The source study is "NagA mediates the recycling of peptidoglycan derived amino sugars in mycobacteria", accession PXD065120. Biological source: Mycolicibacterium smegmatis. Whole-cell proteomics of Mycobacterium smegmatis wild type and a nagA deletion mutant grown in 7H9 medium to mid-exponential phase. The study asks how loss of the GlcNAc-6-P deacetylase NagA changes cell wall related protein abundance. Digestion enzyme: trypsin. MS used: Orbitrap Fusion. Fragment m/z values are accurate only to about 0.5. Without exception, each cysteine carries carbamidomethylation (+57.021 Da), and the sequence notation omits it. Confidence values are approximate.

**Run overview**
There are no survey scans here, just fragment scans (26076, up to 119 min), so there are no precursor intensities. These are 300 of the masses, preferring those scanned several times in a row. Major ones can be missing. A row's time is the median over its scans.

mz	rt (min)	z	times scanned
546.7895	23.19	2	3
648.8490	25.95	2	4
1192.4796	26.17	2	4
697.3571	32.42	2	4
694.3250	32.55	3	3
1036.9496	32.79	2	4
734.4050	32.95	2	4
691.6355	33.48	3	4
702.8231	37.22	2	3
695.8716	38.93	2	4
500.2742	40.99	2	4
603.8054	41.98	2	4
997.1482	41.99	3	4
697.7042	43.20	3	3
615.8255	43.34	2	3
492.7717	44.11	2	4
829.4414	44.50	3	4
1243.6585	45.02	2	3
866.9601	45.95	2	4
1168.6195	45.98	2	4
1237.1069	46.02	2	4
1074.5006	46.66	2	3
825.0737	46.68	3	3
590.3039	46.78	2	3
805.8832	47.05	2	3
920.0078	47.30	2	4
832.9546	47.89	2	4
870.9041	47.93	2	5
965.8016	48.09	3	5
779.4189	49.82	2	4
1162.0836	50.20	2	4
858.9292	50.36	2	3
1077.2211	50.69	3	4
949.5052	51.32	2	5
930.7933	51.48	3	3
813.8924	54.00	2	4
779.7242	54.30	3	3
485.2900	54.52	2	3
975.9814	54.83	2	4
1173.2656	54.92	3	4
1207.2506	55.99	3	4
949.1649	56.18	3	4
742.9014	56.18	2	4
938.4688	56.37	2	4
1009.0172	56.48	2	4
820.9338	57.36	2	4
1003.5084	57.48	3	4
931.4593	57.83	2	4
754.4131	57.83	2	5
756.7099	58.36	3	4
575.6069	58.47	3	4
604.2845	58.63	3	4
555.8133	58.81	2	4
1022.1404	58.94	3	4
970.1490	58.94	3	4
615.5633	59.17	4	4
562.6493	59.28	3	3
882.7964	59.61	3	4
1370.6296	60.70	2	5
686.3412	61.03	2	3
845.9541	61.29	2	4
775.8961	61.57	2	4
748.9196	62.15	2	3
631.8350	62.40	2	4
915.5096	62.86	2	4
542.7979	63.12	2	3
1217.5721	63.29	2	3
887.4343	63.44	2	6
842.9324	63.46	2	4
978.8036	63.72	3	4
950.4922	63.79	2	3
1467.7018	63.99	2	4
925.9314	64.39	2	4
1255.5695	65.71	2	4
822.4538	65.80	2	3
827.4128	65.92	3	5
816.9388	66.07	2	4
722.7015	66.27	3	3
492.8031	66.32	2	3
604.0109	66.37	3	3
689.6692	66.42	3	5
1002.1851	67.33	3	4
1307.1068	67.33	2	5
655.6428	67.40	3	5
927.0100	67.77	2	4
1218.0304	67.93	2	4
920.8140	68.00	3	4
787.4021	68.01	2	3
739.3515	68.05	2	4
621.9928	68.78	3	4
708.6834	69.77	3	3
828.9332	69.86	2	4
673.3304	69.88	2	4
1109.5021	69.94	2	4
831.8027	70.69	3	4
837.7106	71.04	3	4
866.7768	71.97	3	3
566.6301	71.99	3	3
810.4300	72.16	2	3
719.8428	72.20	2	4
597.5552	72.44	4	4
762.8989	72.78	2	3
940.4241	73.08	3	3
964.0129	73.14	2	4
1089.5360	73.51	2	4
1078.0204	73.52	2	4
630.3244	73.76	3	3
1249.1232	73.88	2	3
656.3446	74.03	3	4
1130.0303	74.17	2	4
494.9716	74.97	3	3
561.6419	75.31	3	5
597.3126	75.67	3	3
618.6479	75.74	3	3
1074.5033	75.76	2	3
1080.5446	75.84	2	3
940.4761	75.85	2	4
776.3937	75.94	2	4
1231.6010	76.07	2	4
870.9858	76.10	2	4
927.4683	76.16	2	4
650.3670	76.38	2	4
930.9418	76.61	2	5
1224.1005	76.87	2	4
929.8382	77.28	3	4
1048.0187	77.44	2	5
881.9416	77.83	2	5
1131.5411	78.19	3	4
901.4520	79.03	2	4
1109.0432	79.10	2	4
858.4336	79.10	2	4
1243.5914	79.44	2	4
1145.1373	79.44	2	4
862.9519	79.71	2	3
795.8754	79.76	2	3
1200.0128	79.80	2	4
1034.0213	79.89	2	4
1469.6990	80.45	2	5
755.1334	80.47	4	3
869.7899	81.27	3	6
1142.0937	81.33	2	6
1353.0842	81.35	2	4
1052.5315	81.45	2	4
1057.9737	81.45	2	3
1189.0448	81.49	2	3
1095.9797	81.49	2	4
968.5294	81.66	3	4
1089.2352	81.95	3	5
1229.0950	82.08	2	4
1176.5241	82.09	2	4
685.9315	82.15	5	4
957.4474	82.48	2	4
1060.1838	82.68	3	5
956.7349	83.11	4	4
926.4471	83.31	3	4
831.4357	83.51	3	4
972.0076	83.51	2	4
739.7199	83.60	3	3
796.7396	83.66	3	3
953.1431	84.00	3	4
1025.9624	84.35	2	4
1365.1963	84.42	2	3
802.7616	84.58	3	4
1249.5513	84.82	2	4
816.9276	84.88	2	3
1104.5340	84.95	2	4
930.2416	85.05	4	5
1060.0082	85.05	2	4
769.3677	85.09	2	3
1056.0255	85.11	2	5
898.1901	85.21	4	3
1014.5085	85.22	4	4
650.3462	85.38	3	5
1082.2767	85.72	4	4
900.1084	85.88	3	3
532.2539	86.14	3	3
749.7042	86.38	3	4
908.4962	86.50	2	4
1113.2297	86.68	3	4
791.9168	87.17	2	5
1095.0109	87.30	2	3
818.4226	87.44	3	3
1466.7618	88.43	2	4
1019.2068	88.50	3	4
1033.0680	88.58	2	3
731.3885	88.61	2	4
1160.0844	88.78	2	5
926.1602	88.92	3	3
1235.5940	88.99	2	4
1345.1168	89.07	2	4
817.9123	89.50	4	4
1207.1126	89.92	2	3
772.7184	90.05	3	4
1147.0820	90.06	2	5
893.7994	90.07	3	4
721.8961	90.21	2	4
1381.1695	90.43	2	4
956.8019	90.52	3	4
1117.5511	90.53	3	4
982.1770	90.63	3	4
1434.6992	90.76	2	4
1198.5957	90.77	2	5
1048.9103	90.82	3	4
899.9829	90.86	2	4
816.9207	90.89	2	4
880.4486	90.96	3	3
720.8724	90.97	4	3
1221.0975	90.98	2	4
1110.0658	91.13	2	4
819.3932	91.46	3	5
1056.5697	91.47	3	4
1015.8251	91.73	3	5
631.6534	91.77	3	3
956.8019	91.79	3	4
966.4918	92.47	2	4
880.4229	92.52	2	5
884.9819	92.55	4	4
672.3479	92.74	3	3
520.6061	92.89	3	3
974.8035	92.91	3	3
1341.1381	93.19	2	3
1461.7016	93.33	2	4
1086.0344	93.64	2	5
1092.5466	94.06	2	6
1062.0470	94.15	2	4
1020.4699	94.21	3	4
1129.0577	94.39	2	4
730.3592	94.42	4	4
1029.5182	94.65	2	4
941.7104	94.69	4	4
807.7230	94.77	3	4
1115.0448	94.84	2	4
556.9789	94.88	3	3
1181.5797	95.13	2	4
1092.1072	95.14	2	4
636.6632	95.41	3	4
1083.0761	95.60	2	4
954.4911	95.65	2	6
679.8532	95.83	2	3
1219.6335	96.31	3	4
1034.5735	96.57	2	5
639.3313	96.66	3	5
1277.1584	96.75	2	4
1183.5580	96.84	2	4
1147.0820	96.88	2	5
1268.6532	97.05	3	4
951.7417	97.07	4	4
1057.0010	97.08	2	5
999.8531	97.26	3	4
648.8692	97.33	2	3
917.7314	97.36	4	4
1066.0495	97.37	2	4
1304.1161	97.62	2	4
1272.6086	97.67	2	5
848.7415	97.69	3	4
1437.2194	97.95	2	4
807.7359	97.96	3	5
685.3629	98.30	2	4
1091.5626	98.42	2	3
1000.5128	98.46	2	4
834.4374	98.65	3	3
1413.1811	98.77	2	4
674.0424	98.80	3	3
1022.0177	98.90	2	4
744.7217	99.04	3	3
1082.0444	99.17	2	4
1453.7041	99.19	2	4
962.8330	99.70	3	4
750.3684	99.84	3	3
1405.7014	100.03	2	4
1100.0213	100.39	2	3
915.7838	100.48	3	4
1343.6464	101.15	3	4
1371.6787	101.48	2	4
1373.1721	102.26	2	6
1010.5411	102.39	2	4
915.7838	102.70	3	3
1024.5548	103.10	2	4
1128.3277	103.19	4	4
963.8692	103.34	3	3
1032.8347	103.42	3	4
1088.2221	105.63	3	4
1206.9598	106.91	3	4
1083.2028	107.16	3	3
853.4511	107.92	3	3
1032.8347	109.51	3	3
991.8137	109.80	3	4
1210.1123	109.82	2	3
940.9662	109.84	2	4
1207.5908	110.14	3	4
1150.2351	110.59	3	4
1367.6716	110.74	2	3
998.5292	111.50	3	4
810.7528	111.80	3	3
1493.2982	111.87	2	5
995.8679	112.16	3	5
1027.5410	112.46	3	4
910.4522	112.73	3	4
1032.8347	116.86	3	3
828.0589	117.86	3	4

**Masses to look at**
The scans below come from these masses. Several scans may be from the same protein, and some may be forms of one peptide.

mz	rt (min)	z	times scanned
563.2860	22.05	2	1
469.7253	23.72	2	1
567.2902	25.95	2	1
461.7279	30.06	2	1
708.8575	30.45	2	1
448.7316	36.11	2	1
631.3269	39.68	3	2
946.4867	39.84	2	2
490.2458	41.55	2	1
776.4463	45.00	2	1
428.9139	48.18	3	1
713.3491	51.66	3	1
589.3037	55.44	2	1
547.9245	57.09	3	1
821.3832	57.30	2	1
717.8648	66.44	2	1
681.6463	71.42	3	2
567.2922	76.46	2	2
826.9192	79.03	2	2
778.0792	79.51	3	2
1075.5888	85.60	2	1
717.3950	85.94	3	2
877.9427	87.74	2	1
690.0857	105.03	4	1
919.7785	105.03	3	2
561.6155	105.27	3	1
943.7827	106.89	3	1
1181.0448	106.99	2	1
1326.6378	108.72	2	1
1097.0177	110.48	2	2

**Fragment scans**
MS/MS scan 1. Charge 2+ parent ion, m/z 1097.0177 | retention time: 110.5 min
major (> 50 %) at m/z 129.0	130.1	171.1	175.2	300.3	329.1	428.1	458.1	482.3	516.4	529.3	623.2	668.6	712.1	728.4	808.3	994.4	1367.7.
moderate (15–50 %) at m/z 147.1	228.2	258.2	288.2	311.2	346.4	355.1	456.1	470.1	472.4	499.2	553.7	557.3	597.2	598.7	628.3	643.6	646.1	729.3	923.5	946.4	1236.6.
Best candidate: AVEAGAEVVMELADQFWGDR (confidence 0.99)
Source protein: Glyoxalase/bleomycin resistance protein/dioxygenase (MSMEI_5530, I7FL00)
Peaks accounted for:
  171.1 b2+
  175.2 y1+
  428.1 b5+
  499.2 b6+
  628.3 b7+
  808.3 y6+
  923.5 y7+
  994.4 y8+
  1236.6 y10+
  1367.7 y11+

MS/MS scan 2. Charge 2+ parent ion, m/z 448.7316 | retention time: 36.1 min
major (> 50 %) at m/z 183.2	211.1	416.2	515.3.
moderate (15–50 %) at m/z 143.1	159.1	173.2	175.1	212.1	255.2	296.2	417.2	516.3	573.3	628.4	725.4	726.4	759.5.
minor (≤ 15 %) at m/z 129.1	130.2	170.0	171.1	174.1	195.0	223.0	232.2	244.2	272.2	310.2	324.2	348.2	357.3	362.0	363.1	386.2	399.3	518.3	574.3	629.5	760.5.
Best candidate: HWGLMPR (confidence 0.99)
Source protein: L-lactate 2-monooxygenase (MSMEI_3870, I7FNP4)
Peaks accounted for:
  159.1 W immonium
  175.1 y1+
  255.2 y2-NH3+
  272.2 y2+
  296.2 a2+
  324.2 b2+
  363.1 b3-H2O+
  386.2 y3-NH3+
  573.3 y5+
  574.3 y5+ M+1
  759.5 y6+
  760.5 y6+ M+1

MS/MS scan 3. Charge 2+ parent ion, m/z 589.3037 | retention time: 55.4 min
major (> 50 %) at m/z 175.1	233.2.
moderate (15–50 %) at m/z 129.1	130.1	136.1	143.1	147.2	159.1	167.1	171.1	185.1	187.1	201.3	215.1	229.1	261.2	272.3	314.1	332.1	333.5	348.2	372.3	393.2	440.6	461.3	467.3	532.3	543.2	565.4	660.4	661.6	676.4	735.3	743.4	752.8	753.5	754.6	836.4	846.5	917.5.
Best candidate: PYAWGAALGGSK (confidence 0.99)
Source protein: L-lactate 2-monooxygenase (MSMEI_3870, I7FNP4)
Peaks accounted for:
  129.1 y1-H2O+
  136.1 Y immonium
  147.2 y1+
  159.1 W immonium
  233.2 a2+
  261.2 b2+
  314.1 b3-H2O+
  332.1 b3+
  348.2 y4+
  461.3 y5+
  532.3 y6+
  660.4 y8+
  661.6 y8+ M+1
  846.5 y9+
  917.5 y10+

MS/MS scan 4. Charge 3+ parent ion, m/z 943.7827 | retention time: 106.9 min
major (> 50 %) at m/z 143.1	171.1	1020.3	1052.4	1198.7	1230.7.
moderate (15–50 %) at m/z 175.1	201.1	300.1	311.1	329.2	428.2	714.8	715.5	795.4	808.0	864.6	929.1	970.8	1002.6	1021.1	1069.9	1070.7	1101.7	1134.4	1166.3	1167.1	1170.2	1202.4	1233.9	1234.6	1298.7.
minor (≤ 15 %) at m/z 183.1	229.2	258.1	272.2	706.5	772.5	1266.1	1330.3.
Against scan 1, this peptide measures about 636.31 Da heavier. The peaks in common include scan 1's b2+, b5+ and y1+.
Best candidate: AVEAGAEVVM(+15.99)ELADQFWGDRYGMLR (confidence 0.99)
Source protein: Glyoxalase/bleomycin resistance protein/dioxygenase (MSMEI_5530, I7FL00)
Peaks accounted for:
  143.1 a2+
  171.1 b2+
  175.1 y1+
  272.2 a3+
  300.1 b3+
  428.2 b5+
  714.8 y11++
  772.5 y12++
  795.4 y6+
  808.0 y13++
  864.6 y14++
  929.1 y15++
  1002.6 y16++
  1052.4 y17++
  1101.7 y18++
  1166.3 y19++
  1266.1 y22++
  1330.3 y23++

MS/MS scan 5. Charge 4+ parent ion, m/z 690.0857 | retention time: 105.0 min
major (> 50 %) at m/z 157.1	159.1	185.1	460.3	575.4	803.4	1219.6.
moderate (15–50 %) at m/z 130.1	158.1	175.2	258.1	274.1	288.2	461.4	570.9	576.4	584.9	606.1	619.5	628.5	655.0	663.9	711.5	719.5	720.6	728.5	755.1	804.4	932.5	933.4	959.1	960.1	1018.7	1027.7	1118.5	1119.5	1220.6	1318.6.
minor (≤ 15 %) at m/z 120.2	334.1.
Best candidate: LAADFWHGLFGHSVTWEDIDWVR (confidence 0.99)
Source protein: L-lactate 2-monooxygenase (MSMEI_3870, I7FNP4)
Peaks accounted for:
  120.2 F immonium
  157.1 y1-H2O+ or a2+
  159.1 W immonium
  175.2 y1+
  185.1 b2+
  274.1 y2+
  288.2 y4++
  460.3 y3+
  461.4 y3+ M+1
  575.4 y4+
  576.4 y4+ M+1
  711.5 b13-H2O++
  720.6 b13++
  728.5 b19+++
  803.4 y6+
  804.4 y6+ M+1
  932.5 y7+
  933.4 y7+ M+1
  959.1 y16++
  1018.7 y17-H2O++
  1027.7 y17++
  1118.5 y8+
  1119.5 y8+ M+1
  1219.6 y9+
  1220.6 y9+ M+1
  1318.6 y10+

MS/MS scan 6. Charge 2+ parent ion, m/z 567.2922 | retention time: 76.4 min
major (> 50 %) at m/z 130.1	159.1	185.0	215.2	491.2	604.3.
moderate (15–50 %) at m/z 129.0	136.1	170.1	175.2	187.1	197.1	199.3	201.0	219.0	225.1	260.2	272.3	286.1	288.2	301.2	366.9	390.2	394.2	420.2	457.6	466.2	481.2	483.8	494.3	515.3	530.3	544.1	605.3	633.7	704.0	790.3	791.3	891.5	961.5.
Best candidate: ELTWLANMR (confidence 0.99)
Source protein: Nucleoid-associated protein EspR (MSMEG_6431, A0R656)
Peaks accounted for:
  159.1 W immonium
  175.2 y1+
  215.2 a2+
  225.1 b2-H2O+
  288.2 y2-H2O+
  420.2 y3+
  491.2 y4+
  530.3 b4+
  604.3 y5+
  605.3 y5+ M+1
  790.3 y6+
  791.3 y6+ M+1
  891.5 y7+

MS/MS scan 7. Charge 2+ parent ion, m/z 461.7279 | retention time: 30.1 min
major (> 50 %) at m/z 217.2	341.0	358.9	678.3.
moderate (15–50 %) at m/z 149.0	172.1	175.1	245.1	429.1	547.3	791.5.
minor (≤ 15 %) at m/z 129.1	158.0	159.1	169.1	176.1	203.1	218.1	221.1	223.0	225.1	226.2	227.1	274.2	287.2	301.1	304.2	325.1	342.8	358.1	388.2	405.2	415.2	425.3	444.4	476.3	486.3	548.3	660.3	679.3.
Best candidate: MLMAATER (confidence 0.99)
Source protein: L-lactate 2-monooxygenase (MSMEI_3870, I7FNP4)
Peaks accounted for:
  175.1 y1+
  217.2 a2+
  245.1 b2+
  274.2 y5++
  287.2 y2-NH3+
  304.2 y2+
  358.1 b3-H2O+
  388.2 y3-NH3+
  405.2 y3+
  476.3 y4+
  547.3 y5+
  548.3 y5+ M+1
  660.3 y6-H2O+
  678.3 y6+
  679.3 y6+ M+1
  791.5 y7+

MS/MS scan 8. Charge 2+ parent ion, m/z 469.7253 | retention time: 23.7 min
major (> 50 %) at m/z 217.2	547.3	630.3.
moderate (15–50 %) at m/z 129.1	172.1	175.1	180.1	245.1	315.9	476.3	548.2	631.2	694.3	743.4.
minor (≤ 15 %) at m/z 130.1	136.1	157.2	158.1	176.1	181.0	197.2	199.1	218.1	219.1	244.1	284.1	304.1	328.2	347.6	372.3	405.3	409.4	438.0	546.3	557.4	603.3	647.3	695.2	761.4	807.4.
Relative to scan 7, the neutral mass is about 15.99 Da heavier. Recurring here: scan 7's b2+, y1+, y2+, y3+, y4+ and y5+. Moved by the same mass: scan 7's y6+ to 694.3, y7+ to 807.4.
Best candidate: MLM(+15.99)AATER (confidence 0.99)
Source protein: L-lactate 2-monooxygenase (MSMEI_3870, I7FNP4)
Peaks accounted for:
  157.2 y1-H2O+
  175.1 y1+
  217.2 a2+
  245.1 b2+
  304.1 y2+
  347.6 y6++
  405.3 y3+
  476.3 y4+
  547.3 y5+
  548.2 y5+ M+1
  694.3 y6+
  695.2 y6+ M+1
  807.4 y7+

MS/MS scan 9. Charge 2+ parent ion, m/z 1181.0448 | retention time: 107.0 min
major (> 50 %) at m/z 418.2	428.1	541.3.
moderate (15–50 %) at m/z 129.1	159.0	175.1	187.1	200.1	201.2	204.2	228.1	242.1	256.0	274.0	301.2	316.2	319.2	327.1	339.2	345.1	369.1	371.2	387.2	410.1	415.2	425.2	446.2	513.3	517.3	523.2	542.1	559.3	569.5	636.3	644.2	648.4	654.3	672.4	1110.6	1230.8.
Best candidate: INGTATILSDADYFDDMVVDGK with an M+1 precursor (confidence 0.85)
Source protein: Phosphohydrolase (MSMEG_1061, A0QRB9)
Peaks accounted for:
  129.1 y1-H2O+
  187.1 y2-NH3+
  200.1 a2+
  204.2 y2+
  228.1 b2+
  301.2 y3-H2O+
  319.2 y3+
  369.1 b4-NH3+
  418.2 y4+
  517.3 y5+
  541.3 b6-NH3+
  542.1 b6-NH3+ M+1
  648.4 y6+
  654.3 b7-NH3+

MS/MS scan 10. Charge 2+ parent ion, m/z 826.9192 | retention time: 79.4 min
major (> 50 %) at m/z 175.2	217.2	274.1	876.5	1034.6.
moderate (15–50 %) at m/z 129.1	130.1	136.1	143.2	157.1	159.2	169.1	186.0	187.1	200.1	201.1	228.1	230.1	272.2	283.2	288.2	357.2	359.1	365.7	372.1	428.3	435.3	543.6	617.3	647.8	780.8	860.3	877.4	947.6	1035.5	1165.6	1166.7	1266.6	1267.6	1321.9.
Best candidate: SEGITMSAPYLSQLR (confidence 0.99)
Source protein: Nucleoid-associated protein EspR (MSMEG_6431, A0R656)
Peaks accounted for:
  136.1 Y immonium
  157.1 y1-H2O+
  175.2 y1+
  217.2 b2+
  274.1 b3+
  288.2 y2+
  359.1 a4+
  876.5 y7+
  877.4 y7+ M+1
  947.6 y8+
  1034.6 y9+
  1035.5 y9+ M+1
  1165.6 y10+
  1166.7 y10+ M+1
  1266.6 y11+
  1267.6 y11+ M+1

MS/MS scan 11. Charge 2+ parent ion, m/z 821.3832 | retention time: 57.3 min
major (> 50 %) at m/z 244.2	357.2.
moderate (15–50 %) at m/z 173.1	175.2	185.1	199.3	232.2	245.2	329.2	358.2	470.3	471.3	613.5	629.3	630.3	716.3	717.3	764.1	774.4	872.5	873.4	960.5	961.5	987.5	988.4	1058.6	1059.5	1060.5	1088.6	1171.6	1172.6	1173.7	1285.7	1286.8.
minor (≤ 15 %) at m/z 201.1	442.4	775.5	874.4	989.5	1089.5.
Best candidate: DPFGHQWSMGQPVR (confidence 0.90)
Source protein: Glyoxalase/bleomycin resistance protein/dioxygenase (MSMEI_5530, I7FL00)
Peaks accounted for:
  175.2 y1+
  185.1 a2+
  613.5 y10++
  764.1 y13++
  774.4 y7+
  960.5 y8+
  961.5 y8+ M+1
  1088.6 y9+
  1089.5 y9+ M+1

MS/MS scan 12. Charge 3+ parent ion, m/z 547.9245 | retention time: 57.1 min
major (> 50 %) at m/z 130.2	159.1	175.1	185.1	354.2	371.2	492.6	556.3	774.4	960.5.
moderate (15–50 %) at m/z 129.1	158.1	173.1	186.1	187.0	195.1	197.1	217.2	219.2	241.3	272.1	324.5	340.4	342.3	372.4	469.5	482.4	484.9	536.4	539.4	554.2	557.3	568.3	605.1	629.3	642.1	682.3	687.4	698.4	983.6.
Same neutral mass as scan 11, in a different charge state and at about the same time. The peaks in common include that scan's y1+, y7+ and y8+.
Best candidate: DPFGHQWSMGQPVR (confidence 0.99)
Source protein: Glyoxalase/bleomycin resistance protein/dioxygenase (MSMEI_5530, I7FL00)
Peaks accounted for:
  158.1 y1-NH3+
  159.1 W immonium
  175.1 y1+
  185.1 a2+
  195.1 b2-H2O+
  354.2 y3-NH3+
  371.2 y3+
  372.4 y3+ M+1
  482.4 y4-NH3+
  554.2 b5+
  556.3 y5+
  557.3 y5+ M+1
  642.1 y11++
  682.3 b6+
  687.4 y6+
  774.4 y7+
  960.5 y8+

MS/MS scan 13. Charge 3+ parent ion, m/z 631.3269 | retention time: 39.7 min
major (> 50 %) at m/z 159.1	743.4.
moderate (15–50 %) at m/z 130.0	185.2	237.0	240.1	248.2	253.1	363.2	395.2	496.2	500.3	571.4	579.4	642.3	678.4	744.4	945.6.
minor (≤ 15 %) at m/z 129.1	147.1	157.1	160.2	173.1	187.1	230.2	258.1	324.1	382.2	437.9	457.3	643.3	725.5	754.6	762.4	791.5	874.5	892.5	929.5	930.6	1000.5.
Best candidate: LAQEHVLTAWTAAHDTK (confidence 0.99)
Source protein: NAD dependent epimerase/dehydratase family protein (MSMEG_0386, A0QPG1)
Peaks accounted for:
  130.0 y1-NH3+
  147.1 y1+
  159.1 W immonium
  185.2 b2+
  230.2 y2-H2O+
  248.2 y2+
  363.2 y3+
  437.9 b8-H2O++
  500.3 y4+
  571.4 y5+
  579.4 b5+
  642.3 y6+
  643.3 y6+ M+1
  678.4 b6+
  743.4 y7+
  744.4 y7+ M+1
  791.5 b7+
  874.5 b8-H2O+
  892.5 b8+
  929.5 y8+
  945.6 b9-H2O+
  1000.5 y9+

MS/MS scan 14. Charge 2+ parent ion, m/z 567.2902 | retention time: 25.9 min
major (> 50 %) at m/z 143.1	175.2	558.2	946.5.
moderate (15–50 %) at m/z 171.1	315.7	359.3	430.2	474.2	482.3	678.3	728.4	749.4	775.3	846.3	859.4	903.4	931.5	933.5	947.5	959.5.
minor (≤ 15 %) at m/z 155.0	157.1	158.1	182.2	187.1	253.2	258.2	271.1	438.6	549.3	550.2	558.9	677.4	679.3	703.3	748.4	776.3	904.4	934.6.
Best candidate: AVSMDRDALR (confidence 0.99)
Source protein: CRP-like cAMP-activated global transcriptional regulator (MSMEI_6029, I7GFH6)
Peaks accounted for:
  143.1 a2+
  157.1 y1-H2O+
  158.1 y1-NH3+
  171.1 b2+
  175.2 y1+
  258.2 b3+
  271.1 y2-NH3+
  315.7 y5++
  359.3 y3+
  438.6 y7++
  474.2 y4+
  482.3 y8++
  558.2 p-H2O++
  728.4 y6-NH3+
  775.3 b7+
  776.3 b7+ M+1
  846.3 b8+
  859.4 y7-NH3+
  959.5 b9+

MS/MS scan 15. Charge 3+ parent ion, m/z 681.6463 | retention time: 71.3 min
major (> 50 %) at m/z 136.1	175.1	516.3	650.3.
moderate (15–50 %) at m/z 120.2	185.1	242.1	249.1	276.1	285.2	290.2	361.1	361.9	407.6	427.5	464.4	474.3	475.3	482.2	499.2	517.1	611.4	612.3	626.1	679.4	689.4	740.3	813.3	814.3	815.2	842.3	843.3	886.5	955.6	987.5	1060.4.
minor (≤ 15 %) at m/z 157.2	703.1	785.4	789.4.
Best candidate: HAGDTPAYFQLYYPEDR (confidence 0.99)
Source protein: L-lactate 2-monooxygenase (MSMEI_3870, I7FNP4)
Peaks accounted for:
  120.2 F immonium
  136.1 Y immonium
  157.2 y1-H2O+
  175.1 y1+
  242.1 b5++
  290.2 y2+ or b6++
  407.6 b8++
  482.2 b5+
  499.2 y4-NH3+
  516.3 y4+
  517.1 y4+ M+1
  650.3 b7+
  679.4 y5+
  813.3 b8+
  842.3 y6+
  843.3 y6+ M+1
  955.6 y7+

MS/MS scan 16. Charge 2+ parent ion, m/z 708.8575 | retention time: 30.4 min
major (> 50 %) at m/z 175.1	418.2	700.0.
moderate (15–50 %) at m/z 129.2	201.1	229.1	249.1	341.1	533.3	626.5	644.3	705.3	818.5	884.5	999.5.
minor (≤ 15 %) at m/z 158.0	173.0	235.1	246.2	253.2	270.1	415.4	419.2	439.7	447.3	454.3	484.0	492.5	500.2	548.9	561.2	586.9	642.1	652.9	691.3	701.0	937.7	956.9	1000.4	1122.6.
Best candidate: EALRELGDDATAR (confidence 0.99)
Source protein: Hydrolase (Beta-lactamase-like) (MSMEI_6030, I7GA94)
Peaks accounted for:
  158.0 y1-NH3+
  173.0 a2+
  175.1 y1+
  201.1 b2+
  229.1 y2-NH3+
  246.2 y2+
  418.2 y4+
  419.2 y4+ M+1
  533.3 y5+
  644.3 y12++
  700.0 p-H2O++
  705.3 y7+
  818.5 y8+
  884.5 b8+
  999.5 b9+
  1000.4 b9+ M+1

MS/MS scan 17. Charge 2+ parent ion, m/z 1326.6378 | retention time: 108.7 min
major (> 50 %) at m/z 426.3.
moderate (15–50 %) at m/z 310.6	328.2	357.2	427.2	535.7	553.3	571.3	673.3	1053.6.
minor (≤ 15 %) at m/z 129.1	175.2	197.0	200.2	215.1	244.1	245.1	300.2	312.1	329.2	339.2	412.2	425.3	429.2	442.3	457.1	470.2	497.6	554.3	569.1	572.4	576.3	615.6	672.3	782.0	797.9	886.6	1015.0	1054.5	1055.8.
Best candidate: ENLLTIMGPSDM(+15.99)FGELSIFDPGPR (confidence 0.50); ENLLTIM(+15.99)GPSDMFGELSIFDPGPR (confidence 0.40)
Source protein: CRP-like cAMP-activated global transcriptional regulator (MSMEI_6029, I7GFH6)
Fragments explained for the leading candidate:
  175.2 y1+
  244.1 b2+
  312.1 y3-NH3+
  329.2 y3+ or a3+
  339.2 b3-H2O+
  357.2 b3+
  426.3 y4+
  427.2 y4+ M+1
  442.3 a4+
  470.2 b4+
  553.3 b5-H2O+
  571.3 b5+

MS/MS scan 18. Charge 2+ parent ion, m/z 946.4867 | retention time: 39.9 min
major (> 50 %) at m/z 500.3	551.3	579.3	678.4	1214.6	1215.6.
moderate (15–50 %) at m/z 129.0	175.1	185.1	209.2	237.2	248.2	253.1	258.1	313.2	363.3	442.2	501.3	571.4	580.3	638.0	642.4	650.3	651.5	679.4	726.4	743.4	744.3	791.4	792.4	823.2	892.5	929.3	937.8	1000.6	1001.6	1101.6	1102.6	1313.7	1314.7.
The same neutral mass as scan 13, at another charge and at about the same time. The peaks in common include that scan's b8+, y2+, y3+, y4+, y5+, y6+, y7+ and y9+.
Best candidate: LAQEHVLTAWTAAHDTK (confidence 0.99)
Source protein: NAD dependent epimerase/dehydratase family protein (MSMEG_0386, A0QPG1)
Peaks accounted for:
  129.0 y1-H2O+
  185.1 b2+
  248.2 y2+
  313.2 b3+
  363.3 y3+
  442.2 b4+
  500.3 y4+
  501.3 y4+ M+1
  551.3 y10++ or a5+
  571.4 y5+
  579.3 b5+
  580.3 b5+ M+1
  642.4 y6+
  650.3 a6+
  678.4 b6+
  679.4 b6+ M+1
  743.4 y7+
  744.3 y7+ M+1
  791.4 b7+
  792.4 b7+ M+1
  823.2 b15++
  892.5 b8+
  937.8 p-H2O++
  1000.6 y9+
  1001.6 y9+ M+1
  1101.6 y10+
  1102.6 y10+ M+1
  1214.6 y11+
  1215.6 y11+ M+1
  1313.7 y12+
  1314.7 y12+ M+1

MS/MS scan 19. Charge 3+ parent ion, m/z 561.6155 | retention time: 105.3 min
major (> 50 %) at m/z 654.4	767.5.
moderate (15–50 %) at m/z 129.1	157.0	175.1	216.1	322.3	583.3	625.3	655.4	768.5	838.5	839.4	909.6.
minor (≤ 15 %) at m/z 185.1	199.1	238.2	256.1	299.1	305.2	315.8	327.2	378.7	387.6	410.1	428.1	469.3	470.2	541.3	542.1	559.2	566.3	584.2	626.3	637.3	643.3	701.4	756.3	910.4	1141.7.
Best candidate: TNPSAATMAALANFFR (confidence 0.99)
Source protein: Nucleoid-associated protein EspR (MSMEG_6431, A0R656)
Peaks accounted for:
  157.0 y1-H2O+ or b3++
  175.1 y1+
  199.1 b2-NH3+
  216.1 b2+
  305.2 y2-NH3+
  322.3 y2+
  378.7 b8-H2O++
  387.6 b8++
  469.3 y3+
  566.3 y4-NH3+
  583.3 y4+
  584.2 y4+ M+1
  625.3 b7-H2O+
  637.3 y5-NH3+
  643.3 b7+
  654.4 y5+
  655.4 y5+ M+1
  756.3 b8-H2O+
  767.5 y6+
  768.5 y6+ M+1
  838.5 y7+
  839.4 y7+ M+1
  909.6 y8+
  910.4 y8+ M+1
  1141.7 y10+

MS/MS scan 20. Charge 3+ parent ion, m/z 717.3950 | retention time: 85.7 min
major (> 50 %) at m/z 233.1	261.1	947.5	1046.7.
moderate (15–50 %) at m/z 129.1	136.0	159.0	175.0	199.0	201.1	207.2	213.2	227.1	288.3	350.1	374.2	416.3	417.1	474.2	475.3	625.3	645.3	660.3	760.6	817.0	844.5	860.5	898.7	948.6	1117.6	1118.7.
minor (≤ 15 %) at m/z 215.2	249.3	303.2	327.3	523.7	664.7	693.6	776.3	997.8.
Best candidate: TGVPYITSTLAVSSLEDIRK (confidence 0.99)
Source protein: L-lactate 2-monooxygenase (MSMEI_3870, I7FNP4)
Peaks accounted for:
  129.1 y1-H2O+
  136.0 Y immonium
  159.0 b2+
  303.2 y2+
  416.3 y3+
  523.7 y9++
  660.3 y5+
  664.7 y18+++
  760.6 y14++
  817.0 y15++
  860.5 y7+
  898.7 y16++
  947.5 y8+
  948.6 y8+ M+1
  1046.7 y9+
  1117.6 y10+
  1118.7 y10+ M+1

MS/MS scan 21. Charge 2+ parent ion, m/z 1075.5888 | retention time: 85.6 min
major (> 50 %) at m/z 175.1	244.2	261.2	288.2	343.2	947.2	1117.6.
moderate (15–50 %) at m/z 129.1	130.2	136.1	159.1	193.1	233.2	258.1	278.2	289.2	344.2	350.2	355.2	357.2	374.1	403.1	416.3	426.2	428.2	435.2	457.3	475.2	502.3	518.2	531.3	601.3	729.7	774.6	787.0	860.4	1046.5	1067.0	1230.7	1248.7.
The same neutral mass as scan 20, at another charge and at about the same time. Recurring here: that scan's b2+, y3+, y7+, y9+ and y10+.
Best candidate: TGVPYITSTLAVSSLEDIRK (confidence 0.99)
Source protein: L-lactate 2-monooxygenase (MSMEI_3870, I7FNP4)
Peaks accounted for:
  129.1 y1-H2O+
  136.1 Y immonium
  159.1 b2+
  258.1 b3+
  355.2 b4+
  416.3 y3+
  518.2 b5+
  531.3 y4+
  860.4 y7+
  947.2 y17++
  1046.5 y9+
  1117.6 y10+
  1230.7 y11+

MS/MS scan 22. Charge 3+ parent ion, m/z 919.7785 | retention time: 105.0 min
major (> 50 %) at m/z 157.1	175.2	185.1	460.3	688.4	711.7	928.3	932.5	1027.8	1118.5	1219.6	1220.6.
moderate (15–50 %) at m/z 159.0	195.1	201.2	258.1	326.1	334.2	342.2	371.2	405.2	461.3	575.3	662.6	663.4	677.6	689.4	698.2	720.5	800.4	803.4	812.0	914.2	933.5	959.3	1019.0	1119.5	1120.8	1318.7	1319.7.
Same neutral mass as scan 5, at another charge and at about the same time. The peaks in common include scan 5's y4+, y6+, y7+, y8+, y9+, y10+, y16++ and y17++.
Best candidate: LAADFWHGLFGHSVTWEDIDWVR (confidence 0.99)
Source protein: L-lactate 2-monooxygenase (MSMEI_3870, I7FNP4)
Peaks accounted for:
  157.1 a2+ or y1-H2O+
  159.0 W immonium
  175.2 y1+
  185.1 b2+
  371.2 b4+
  460.3 y3+
  461.3 y3+ M+1
  575.3 y4+
  688.4 y5+
  689.4 y5+ M+1
  720.5 b13++
  800.4 y13++
  803.4 y6+
  932.5 y7+
  933.5 y7+ M+1
  959.3 y16++
  1019.0 y17-NH3++ or y17-H2O++
  1027.8 y17++
  1118.5 y8+
  1119.5 y8+ M+1
  1120.8 y18++
  1219.6 y9+
  1220.6 y9+ M+1
  1318.7 y10+
  1319.7 y10+ M+1

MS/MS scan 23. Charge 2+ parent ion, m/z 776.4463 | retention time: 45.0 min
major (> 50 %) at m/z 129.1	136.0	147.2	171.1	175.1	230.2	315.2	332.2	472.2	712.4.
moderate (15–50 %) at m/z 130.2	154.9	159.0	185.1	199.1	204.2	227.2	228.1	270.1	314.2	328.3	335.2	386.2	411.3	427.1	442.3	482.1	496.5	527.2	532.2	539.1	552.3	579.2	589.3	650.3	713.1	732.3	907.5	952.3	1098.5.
Best candidate: TQQSVHLLLTVQGK (confidence 0.90)
Source protein: Lipoarabinomannan carrier protein LprG (lprG, A0QWU8)
Peaks accounted for:
  129.1 y1-H2O+
  147.2 y1+
  204.2 y2+
  230.2 b2+
  314.2 y3-H2O+
  332.2 y3+
  532.2 y5+
  907.5 b8+

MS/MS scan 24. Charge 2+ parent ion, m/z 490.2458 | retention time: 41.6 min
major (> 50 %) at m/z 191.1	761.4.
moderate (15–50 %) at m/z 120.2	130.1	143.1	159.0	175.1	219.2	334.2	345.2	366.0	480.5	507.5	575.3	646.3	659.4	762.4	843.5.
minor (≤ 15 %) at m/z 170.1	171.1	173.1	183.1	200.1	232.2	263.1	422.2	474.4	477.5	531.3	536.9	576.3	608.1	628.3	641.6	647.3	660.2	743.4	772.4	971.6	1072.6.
Best candidate: AFDATELGR (confidence 0.99)
Source protein: Glyoxalase/bleomycin resistance protein/dioxygenase (MSMEI_5530, I7FL00)
Peaks accounted for:
  120.2 F immonium
  175.1 y1+
  191.1 a2+
  219.2 b2+
  232.2 y2+
  334.2 b3+
  345.2 y3+
  474.4 y4+
  575.3 y5+
  576.3 y5+ M+1
  628.3 y6-H2O+
  646.3 y6+
  647.3 y6+ M+1
  743.4 y7-H2O+
  761.4 y7+
  762.4 y7+ M+1

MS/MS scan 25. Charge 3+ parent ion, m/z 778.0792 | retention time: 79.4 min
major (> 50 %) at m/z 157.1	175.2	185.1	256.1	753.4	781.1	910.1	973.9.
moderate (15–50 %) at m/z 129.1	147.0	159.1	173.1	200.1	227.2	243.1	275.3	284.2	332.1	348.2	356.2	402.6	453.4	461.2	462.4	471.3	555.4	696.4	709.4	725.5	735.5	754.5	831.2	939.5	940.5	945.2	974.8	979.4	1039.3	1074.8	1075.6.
Against scan 3, the neutral mass is about 1154.62 Da heavier. Shared peaks include scan 3's y1+, y4+ and y5+.
Best candidate: ALAMGASAVGIGRPYAWGAALGGSK (confidence 0.90)
Source protein: L-lactate 2-monooxygenase (MSMEI_3870, I7FNP4)
Peaks accounted for:
  147.0 y1+
  157.1 a2+
  159.1 W immonium
  185.1 b2+
  256.1 b3+
  348.2 y4+
  461.2 y5+
  781.1 y16++
  945.2 y20++
  973.9 y21++
  1039.3 y22++
  1074.8 y23++

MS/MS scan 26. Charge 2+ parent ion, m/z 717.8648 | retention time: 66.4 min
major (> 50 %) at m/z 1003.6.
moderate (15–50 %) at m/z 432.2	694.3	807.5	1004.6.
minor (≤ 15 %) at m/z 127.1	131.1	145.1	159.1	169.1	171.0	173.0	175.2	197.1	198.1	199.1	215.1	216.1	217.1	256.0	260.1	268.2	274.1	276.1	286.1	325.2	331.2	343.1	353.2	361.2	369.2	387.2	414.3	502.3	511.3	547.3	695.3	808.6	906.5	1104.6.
Best candidate: ASGDTPVLFDSGIR (confidence 0.99)
Source protein: L-lactate 2-monooxygenase (MSMEI_3870, I7FNP4)
Peaks accounted for:
  131.1 a2+
  159.1 b2+
  175.2 y1+
  216.1 b3+
  331.2 b4+
  414.3 y4-H2O+ or b5-H2O+
  432.2 y4+ or b5+
  502.3 y9++
  511.3 b6-H2O+
  547.3 y5+
  694.3 y6+
  695.3 y6+ M+1
  807.5 y7+
  808.6 y7+ M+1
  906.5 y8+
  1003.6 y9+
  1004.6 y9+ M+1
  1104.6 y10+

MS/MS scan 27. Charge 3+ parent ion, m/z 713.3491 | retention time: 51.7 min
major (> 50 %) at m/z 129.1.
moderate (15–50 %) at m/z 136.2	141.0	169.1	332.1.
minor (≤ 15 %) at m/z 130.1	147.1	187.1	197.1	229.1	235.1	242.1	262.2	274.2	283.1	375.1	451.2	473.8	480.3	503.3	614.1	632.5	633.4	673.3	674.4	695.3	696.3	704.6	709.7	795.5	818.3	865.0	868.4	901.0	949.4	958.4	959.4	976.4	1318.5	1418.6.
Best candidate: IKPAYFTDDEYYEKLDK (confidence 0.99)
Source protein: Nucleoid-associated protein EspR (MSMEG_6431, A0R656)
Peaks accounted for:
  129.1 y1-H2O+
  136.2 Y immonium
  147.1 y1+
  242.1 b2+
  262.2 y2+
  375.1 y3+
  473.8 y11+++
  503.3 y4+
  632.5 y5+
  709.7 y11++
  795.5 y6+
  818.3 b13++
  865.0 y13++
  949.4 y15++
  958.4 y7+
  959.4 y7+ M+1
  1418.6 y11+

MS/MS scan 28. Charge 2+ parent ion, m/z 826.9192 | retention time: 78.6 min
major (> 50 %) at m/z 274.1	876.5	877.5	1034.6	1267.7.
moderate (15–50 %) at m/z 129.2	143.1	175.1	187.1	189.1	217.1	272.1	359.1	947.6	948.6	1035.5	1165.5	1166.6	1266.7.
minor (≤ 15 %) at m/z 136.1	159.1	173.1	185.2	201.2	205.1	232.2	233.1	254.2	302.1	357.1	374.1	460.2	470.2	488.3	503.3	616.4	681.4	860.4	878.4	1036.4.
Same precursor as scan 10. The peaks in common include that scan's b2+, b3+, y1+, y7+, y8+, y9+, y10+ and y11+.
Best candidate: SEGITMSAPYLSQLR (confidence 0.99)
Source protein: Nucleoid-associated protein EspR (MSMEG_6431, A0R656)
Peaks accounted for:
  136.1 Y immonium
  175.1 y1+
  189.1 a2+
  217.1 b2+
  274.1 b3+
  359.1 a4+
  460.2 a5+
  470.2 b5-H2O+
  488.3 b5+
  503.3 y4+
  616.4 y5+
  681.4 y12-H2O++
  876.5 y7+
  877.5 y7+ M+1
  947.6 y8+
  1034.6 y9+
  1035.5 y9+ M+1
  1165.5 y10+
  1166.6 y10+ M+1
  1266.7 y11+

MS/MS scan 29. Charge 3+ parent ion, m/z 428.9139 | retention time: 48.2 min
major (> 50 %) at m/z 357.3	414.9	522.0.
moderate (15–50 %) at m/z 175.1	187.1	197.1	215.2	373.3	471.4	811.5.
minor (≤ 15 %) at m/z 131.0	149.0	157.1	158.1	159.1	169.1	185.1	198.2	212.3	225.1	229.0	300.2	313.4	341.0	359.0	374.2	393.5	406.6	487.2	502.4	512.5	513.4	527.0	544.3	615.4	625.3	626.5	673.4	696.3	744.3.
Best candidate: ELTIDALRPTR (confidence 0.99)
Source protein: L-lactate 2-monooxygenase (MSMEI_3870, I7FNP4)
Peaks accounted for:
  157.1 y1-H2O+
  175.1 y1+
  187.1 y3++
  215.2 a2+
  225.1 b2-H2O+
  357.3 y6++
  373.3 y3+
  414.9 y7++
  471.4 y8++
  522.0 y9++
  625.3 b6-H2O+ or y5-NH3+
  811.5 y7-NH3+

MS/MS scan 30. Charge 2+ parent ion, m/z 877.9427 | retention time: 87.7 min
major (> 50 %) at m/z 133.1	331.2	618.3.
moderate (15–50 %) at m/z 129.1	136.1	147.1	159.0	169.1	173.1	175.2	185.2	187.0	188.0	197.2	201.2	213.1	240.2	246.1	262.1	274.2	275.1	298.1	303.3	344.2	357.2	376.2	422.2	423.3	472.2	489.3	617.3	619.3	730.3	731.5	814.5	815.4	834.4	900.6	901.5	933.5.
Best candidate: GLCLTNYVTDPVFQK (confidence 0.99)
Source protein: L-lactate 2-monooxygenase (MSMEI_3870, I7FNP4)
Peaks accounted for:
  129.1 y1-H2O+
  136.1 Y immonium
  147.1 y1+
  275.1 y2+
  331.2 b3+
  422.2 y3+
  618.3 y5+
  619.3 y5+ M+1
  834.4 y7+
  933.5 y8+

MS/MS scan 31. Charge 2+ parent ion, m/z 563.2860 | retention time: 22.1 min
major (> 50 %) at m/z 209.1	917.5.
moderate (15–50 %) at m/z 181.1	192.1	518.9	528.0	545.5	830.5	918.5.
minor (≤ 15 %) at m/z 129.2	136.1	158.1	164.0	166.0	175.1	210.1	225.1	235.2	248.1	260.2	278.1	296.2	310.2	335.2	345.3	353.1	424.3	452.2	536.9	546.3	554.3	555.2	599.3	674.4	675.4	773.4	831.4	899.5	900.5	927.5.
Best candidate: AHSGVEAEGLR (confidence 0.99)
Source protein: L-lactate 2-monooxygenase (MSMEI_3870, I7FNP4)
Peaks accounted for:
  158.1 y1-NH3+
  175.1 y1+
  181.1 a2+
  192.1 b2-NH3+
  209.1 b2+
  278.1 b3-H2O+
  296.2 b3+
  335.2 b4-H2O+
  345.3 y3+
  353.1 b4+
  424.3 a5+
  452.2 b5+
  518.9 y10-H2O++
  528.0 y10++
  554.3 p-H2O++
  674.4 y6+
  675.4 y6+ M+1
  773.4 y7+
  830.5 y8+
  831.4 y8+ M+1
  899.5 y9-H2O+
  917.5 y9+
  918.5 y9+ M+1

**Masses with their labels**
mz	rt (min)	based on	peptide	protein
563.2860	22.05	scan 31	AHSGVEAEGLR	L-lactate 2-monooxygenase (I7FNP4)
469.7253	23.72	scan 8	MLM(+15.99)AATER	L-lactate 2-monooxygenase (I7FNP4)
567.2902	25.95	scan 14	AVSMDRDALR	CRP-like cAMP-activated global transcriptional regulator (I7GFH6)
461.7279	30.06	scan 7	MLMAATER	L-lactate 2-monooxygenase (I7FNP4)
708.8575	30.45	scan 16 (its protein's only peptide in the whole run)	EALRELGDDATAR	Hydrolase (Beta-lactamase-like) (I7GA94) (rests on one peptide)
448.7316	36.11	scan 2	HWGLMPR	L-lactate 2-monooxygenase (I7FNP4)
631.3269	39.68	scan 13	LAQEHVLTAWTAAHDTK	NAD dependent epimerase/dehydratase family protein (A0QPG1)
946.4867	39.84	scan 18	LAQEHVLTAWTAAHDTK	NAD dependent epimerase/dehydratase family protein (A0QPG1)
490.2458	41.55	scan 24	AFDATELGR	Glyoxalase/bleomycin resistance protein/dioxygenase (I7FL00)
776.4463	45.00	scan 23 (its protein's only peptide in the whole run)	TQQSVHLLLTVQGK	lprG (rests on one peptide)
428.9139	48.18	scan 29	ELTIDALRPTR	L-lactate 2-monooxygenase (I7FNP4)
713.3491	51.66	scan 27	IKPAYFTDDEYYEKLDK	Nucleoid-associated protein EspR (A0R656)
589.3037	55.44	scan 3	PYAWGAALGGSK	L-lactate 2-monooxygenase (I7FNP4)
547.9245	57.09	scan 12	DPFGHQWSMGQPVR	Glyoxalase/bleomycin resistance protein/dioxygenase (I7FL00)
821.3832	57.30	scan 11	DPFGHQWSMGQPVR	Glyoxalase/bleomycin resistance protein/dioxygenase (I7FL00)
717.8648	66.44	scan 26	ASGDTPVLFDSGIR	L-lactate 2-monooxygenase (I7FNP4)
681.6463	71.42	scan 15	HAGDTPAYFQLYYPEDR	L-lactate 2-monooxygenase (I7FNP4)
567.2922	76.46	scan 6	ELTWLANMR	Nucleoid-associated protein EspR (A0R656)
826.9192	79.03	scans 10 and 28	SEGITMSAPYLSQLR	Nucleoid-associated protein EspR (A0R656)
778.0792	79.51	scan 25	ALAMGASAVGIGRPYAWGAALGGSK	L-lactate 2-monooxygenase (I7FNP4)
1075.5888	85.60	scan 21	TGVPYITSTLAVSSLEDIRK	L-lactate 2-monooxygenase (I7FNP4)
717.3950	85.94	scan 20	TGVPYITSTLAVSSLEDIRK	L-lactate 2-monooxygenase (I7FNP4)
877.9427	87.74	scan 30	GLCLTNYVTDPVFQK	L-lactate 2-monooxygenase (I7FNP4)
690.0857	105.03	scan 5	LAADFWHGLFGHSVTWEDIDWVR	L-lactate 2-monooxygenase (I7FNP4)
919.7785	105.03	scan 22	LAADFWHGLFGHSVTWEDIDWVR	L-lactate 2-monooxygenase (I7FNP4)
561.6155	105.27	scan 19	TNPSAATMAALANFFR	Nucleoid-associated protein EspR (A0R656)
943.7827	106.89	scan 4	AVEAGAEVVM(+15.99)ELADQFWGDRYGMLR	Glyoxalase/bleomycin resistance protein/dioxygenase (I7FL00)
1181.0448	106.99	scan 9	INGTATILSDADYFDDMVVDGK with an M+1 precursor	Phosphohydrolase (A0QRB9)
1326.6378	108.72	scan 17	ENLLTIMGPSDM(+15.99)FGELSIFDPGPR (site uncertain)	CRP-like cAMP-activated global transcriptional regulator (I7GFH6)
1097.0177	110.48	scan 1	AVEAGAEVVMELADQFWGDR	Glyoxalase/bleomycin resistance protein/dioxygenase (I7FL00)

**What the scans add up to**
- Scans 1, 4, 11, 12 and 24: 4 peptides of Glyoxalase/bleomycin resistance protein/dioxygenase (MSMEI_5530, I7FL00). These scans cover residues 28-36 and 97-135 of its 151 residues.
- Scans 2, 3, 5, 7, 8, 15, 20, 21, 22, 25, 26, 29, 30 and 31: 11 peptides of L-lactate 2-monooxygenase (MSMEI_3870, I7FNP4). These scans cover residues 65-79, 122-158, 202-216, 220-230, 235-257, 312-325, 333-357 and 384-394 of its 394 residues.
- Scans 6, 10, 19, 27 and 28: 4 peptides of Nucleoid-associated protein EspR (MSMEG_6431, A0R656). These scans cover residues 43-57 and 62-103 of its 142 residues.
- Scans 14 and 17: 2 peptides of CRP-like cAMP-activated global transcriptional regulator (MSMEI_6029, I7GFH6). These scans cover residues 66-89 and 101-110 of its 224 residues.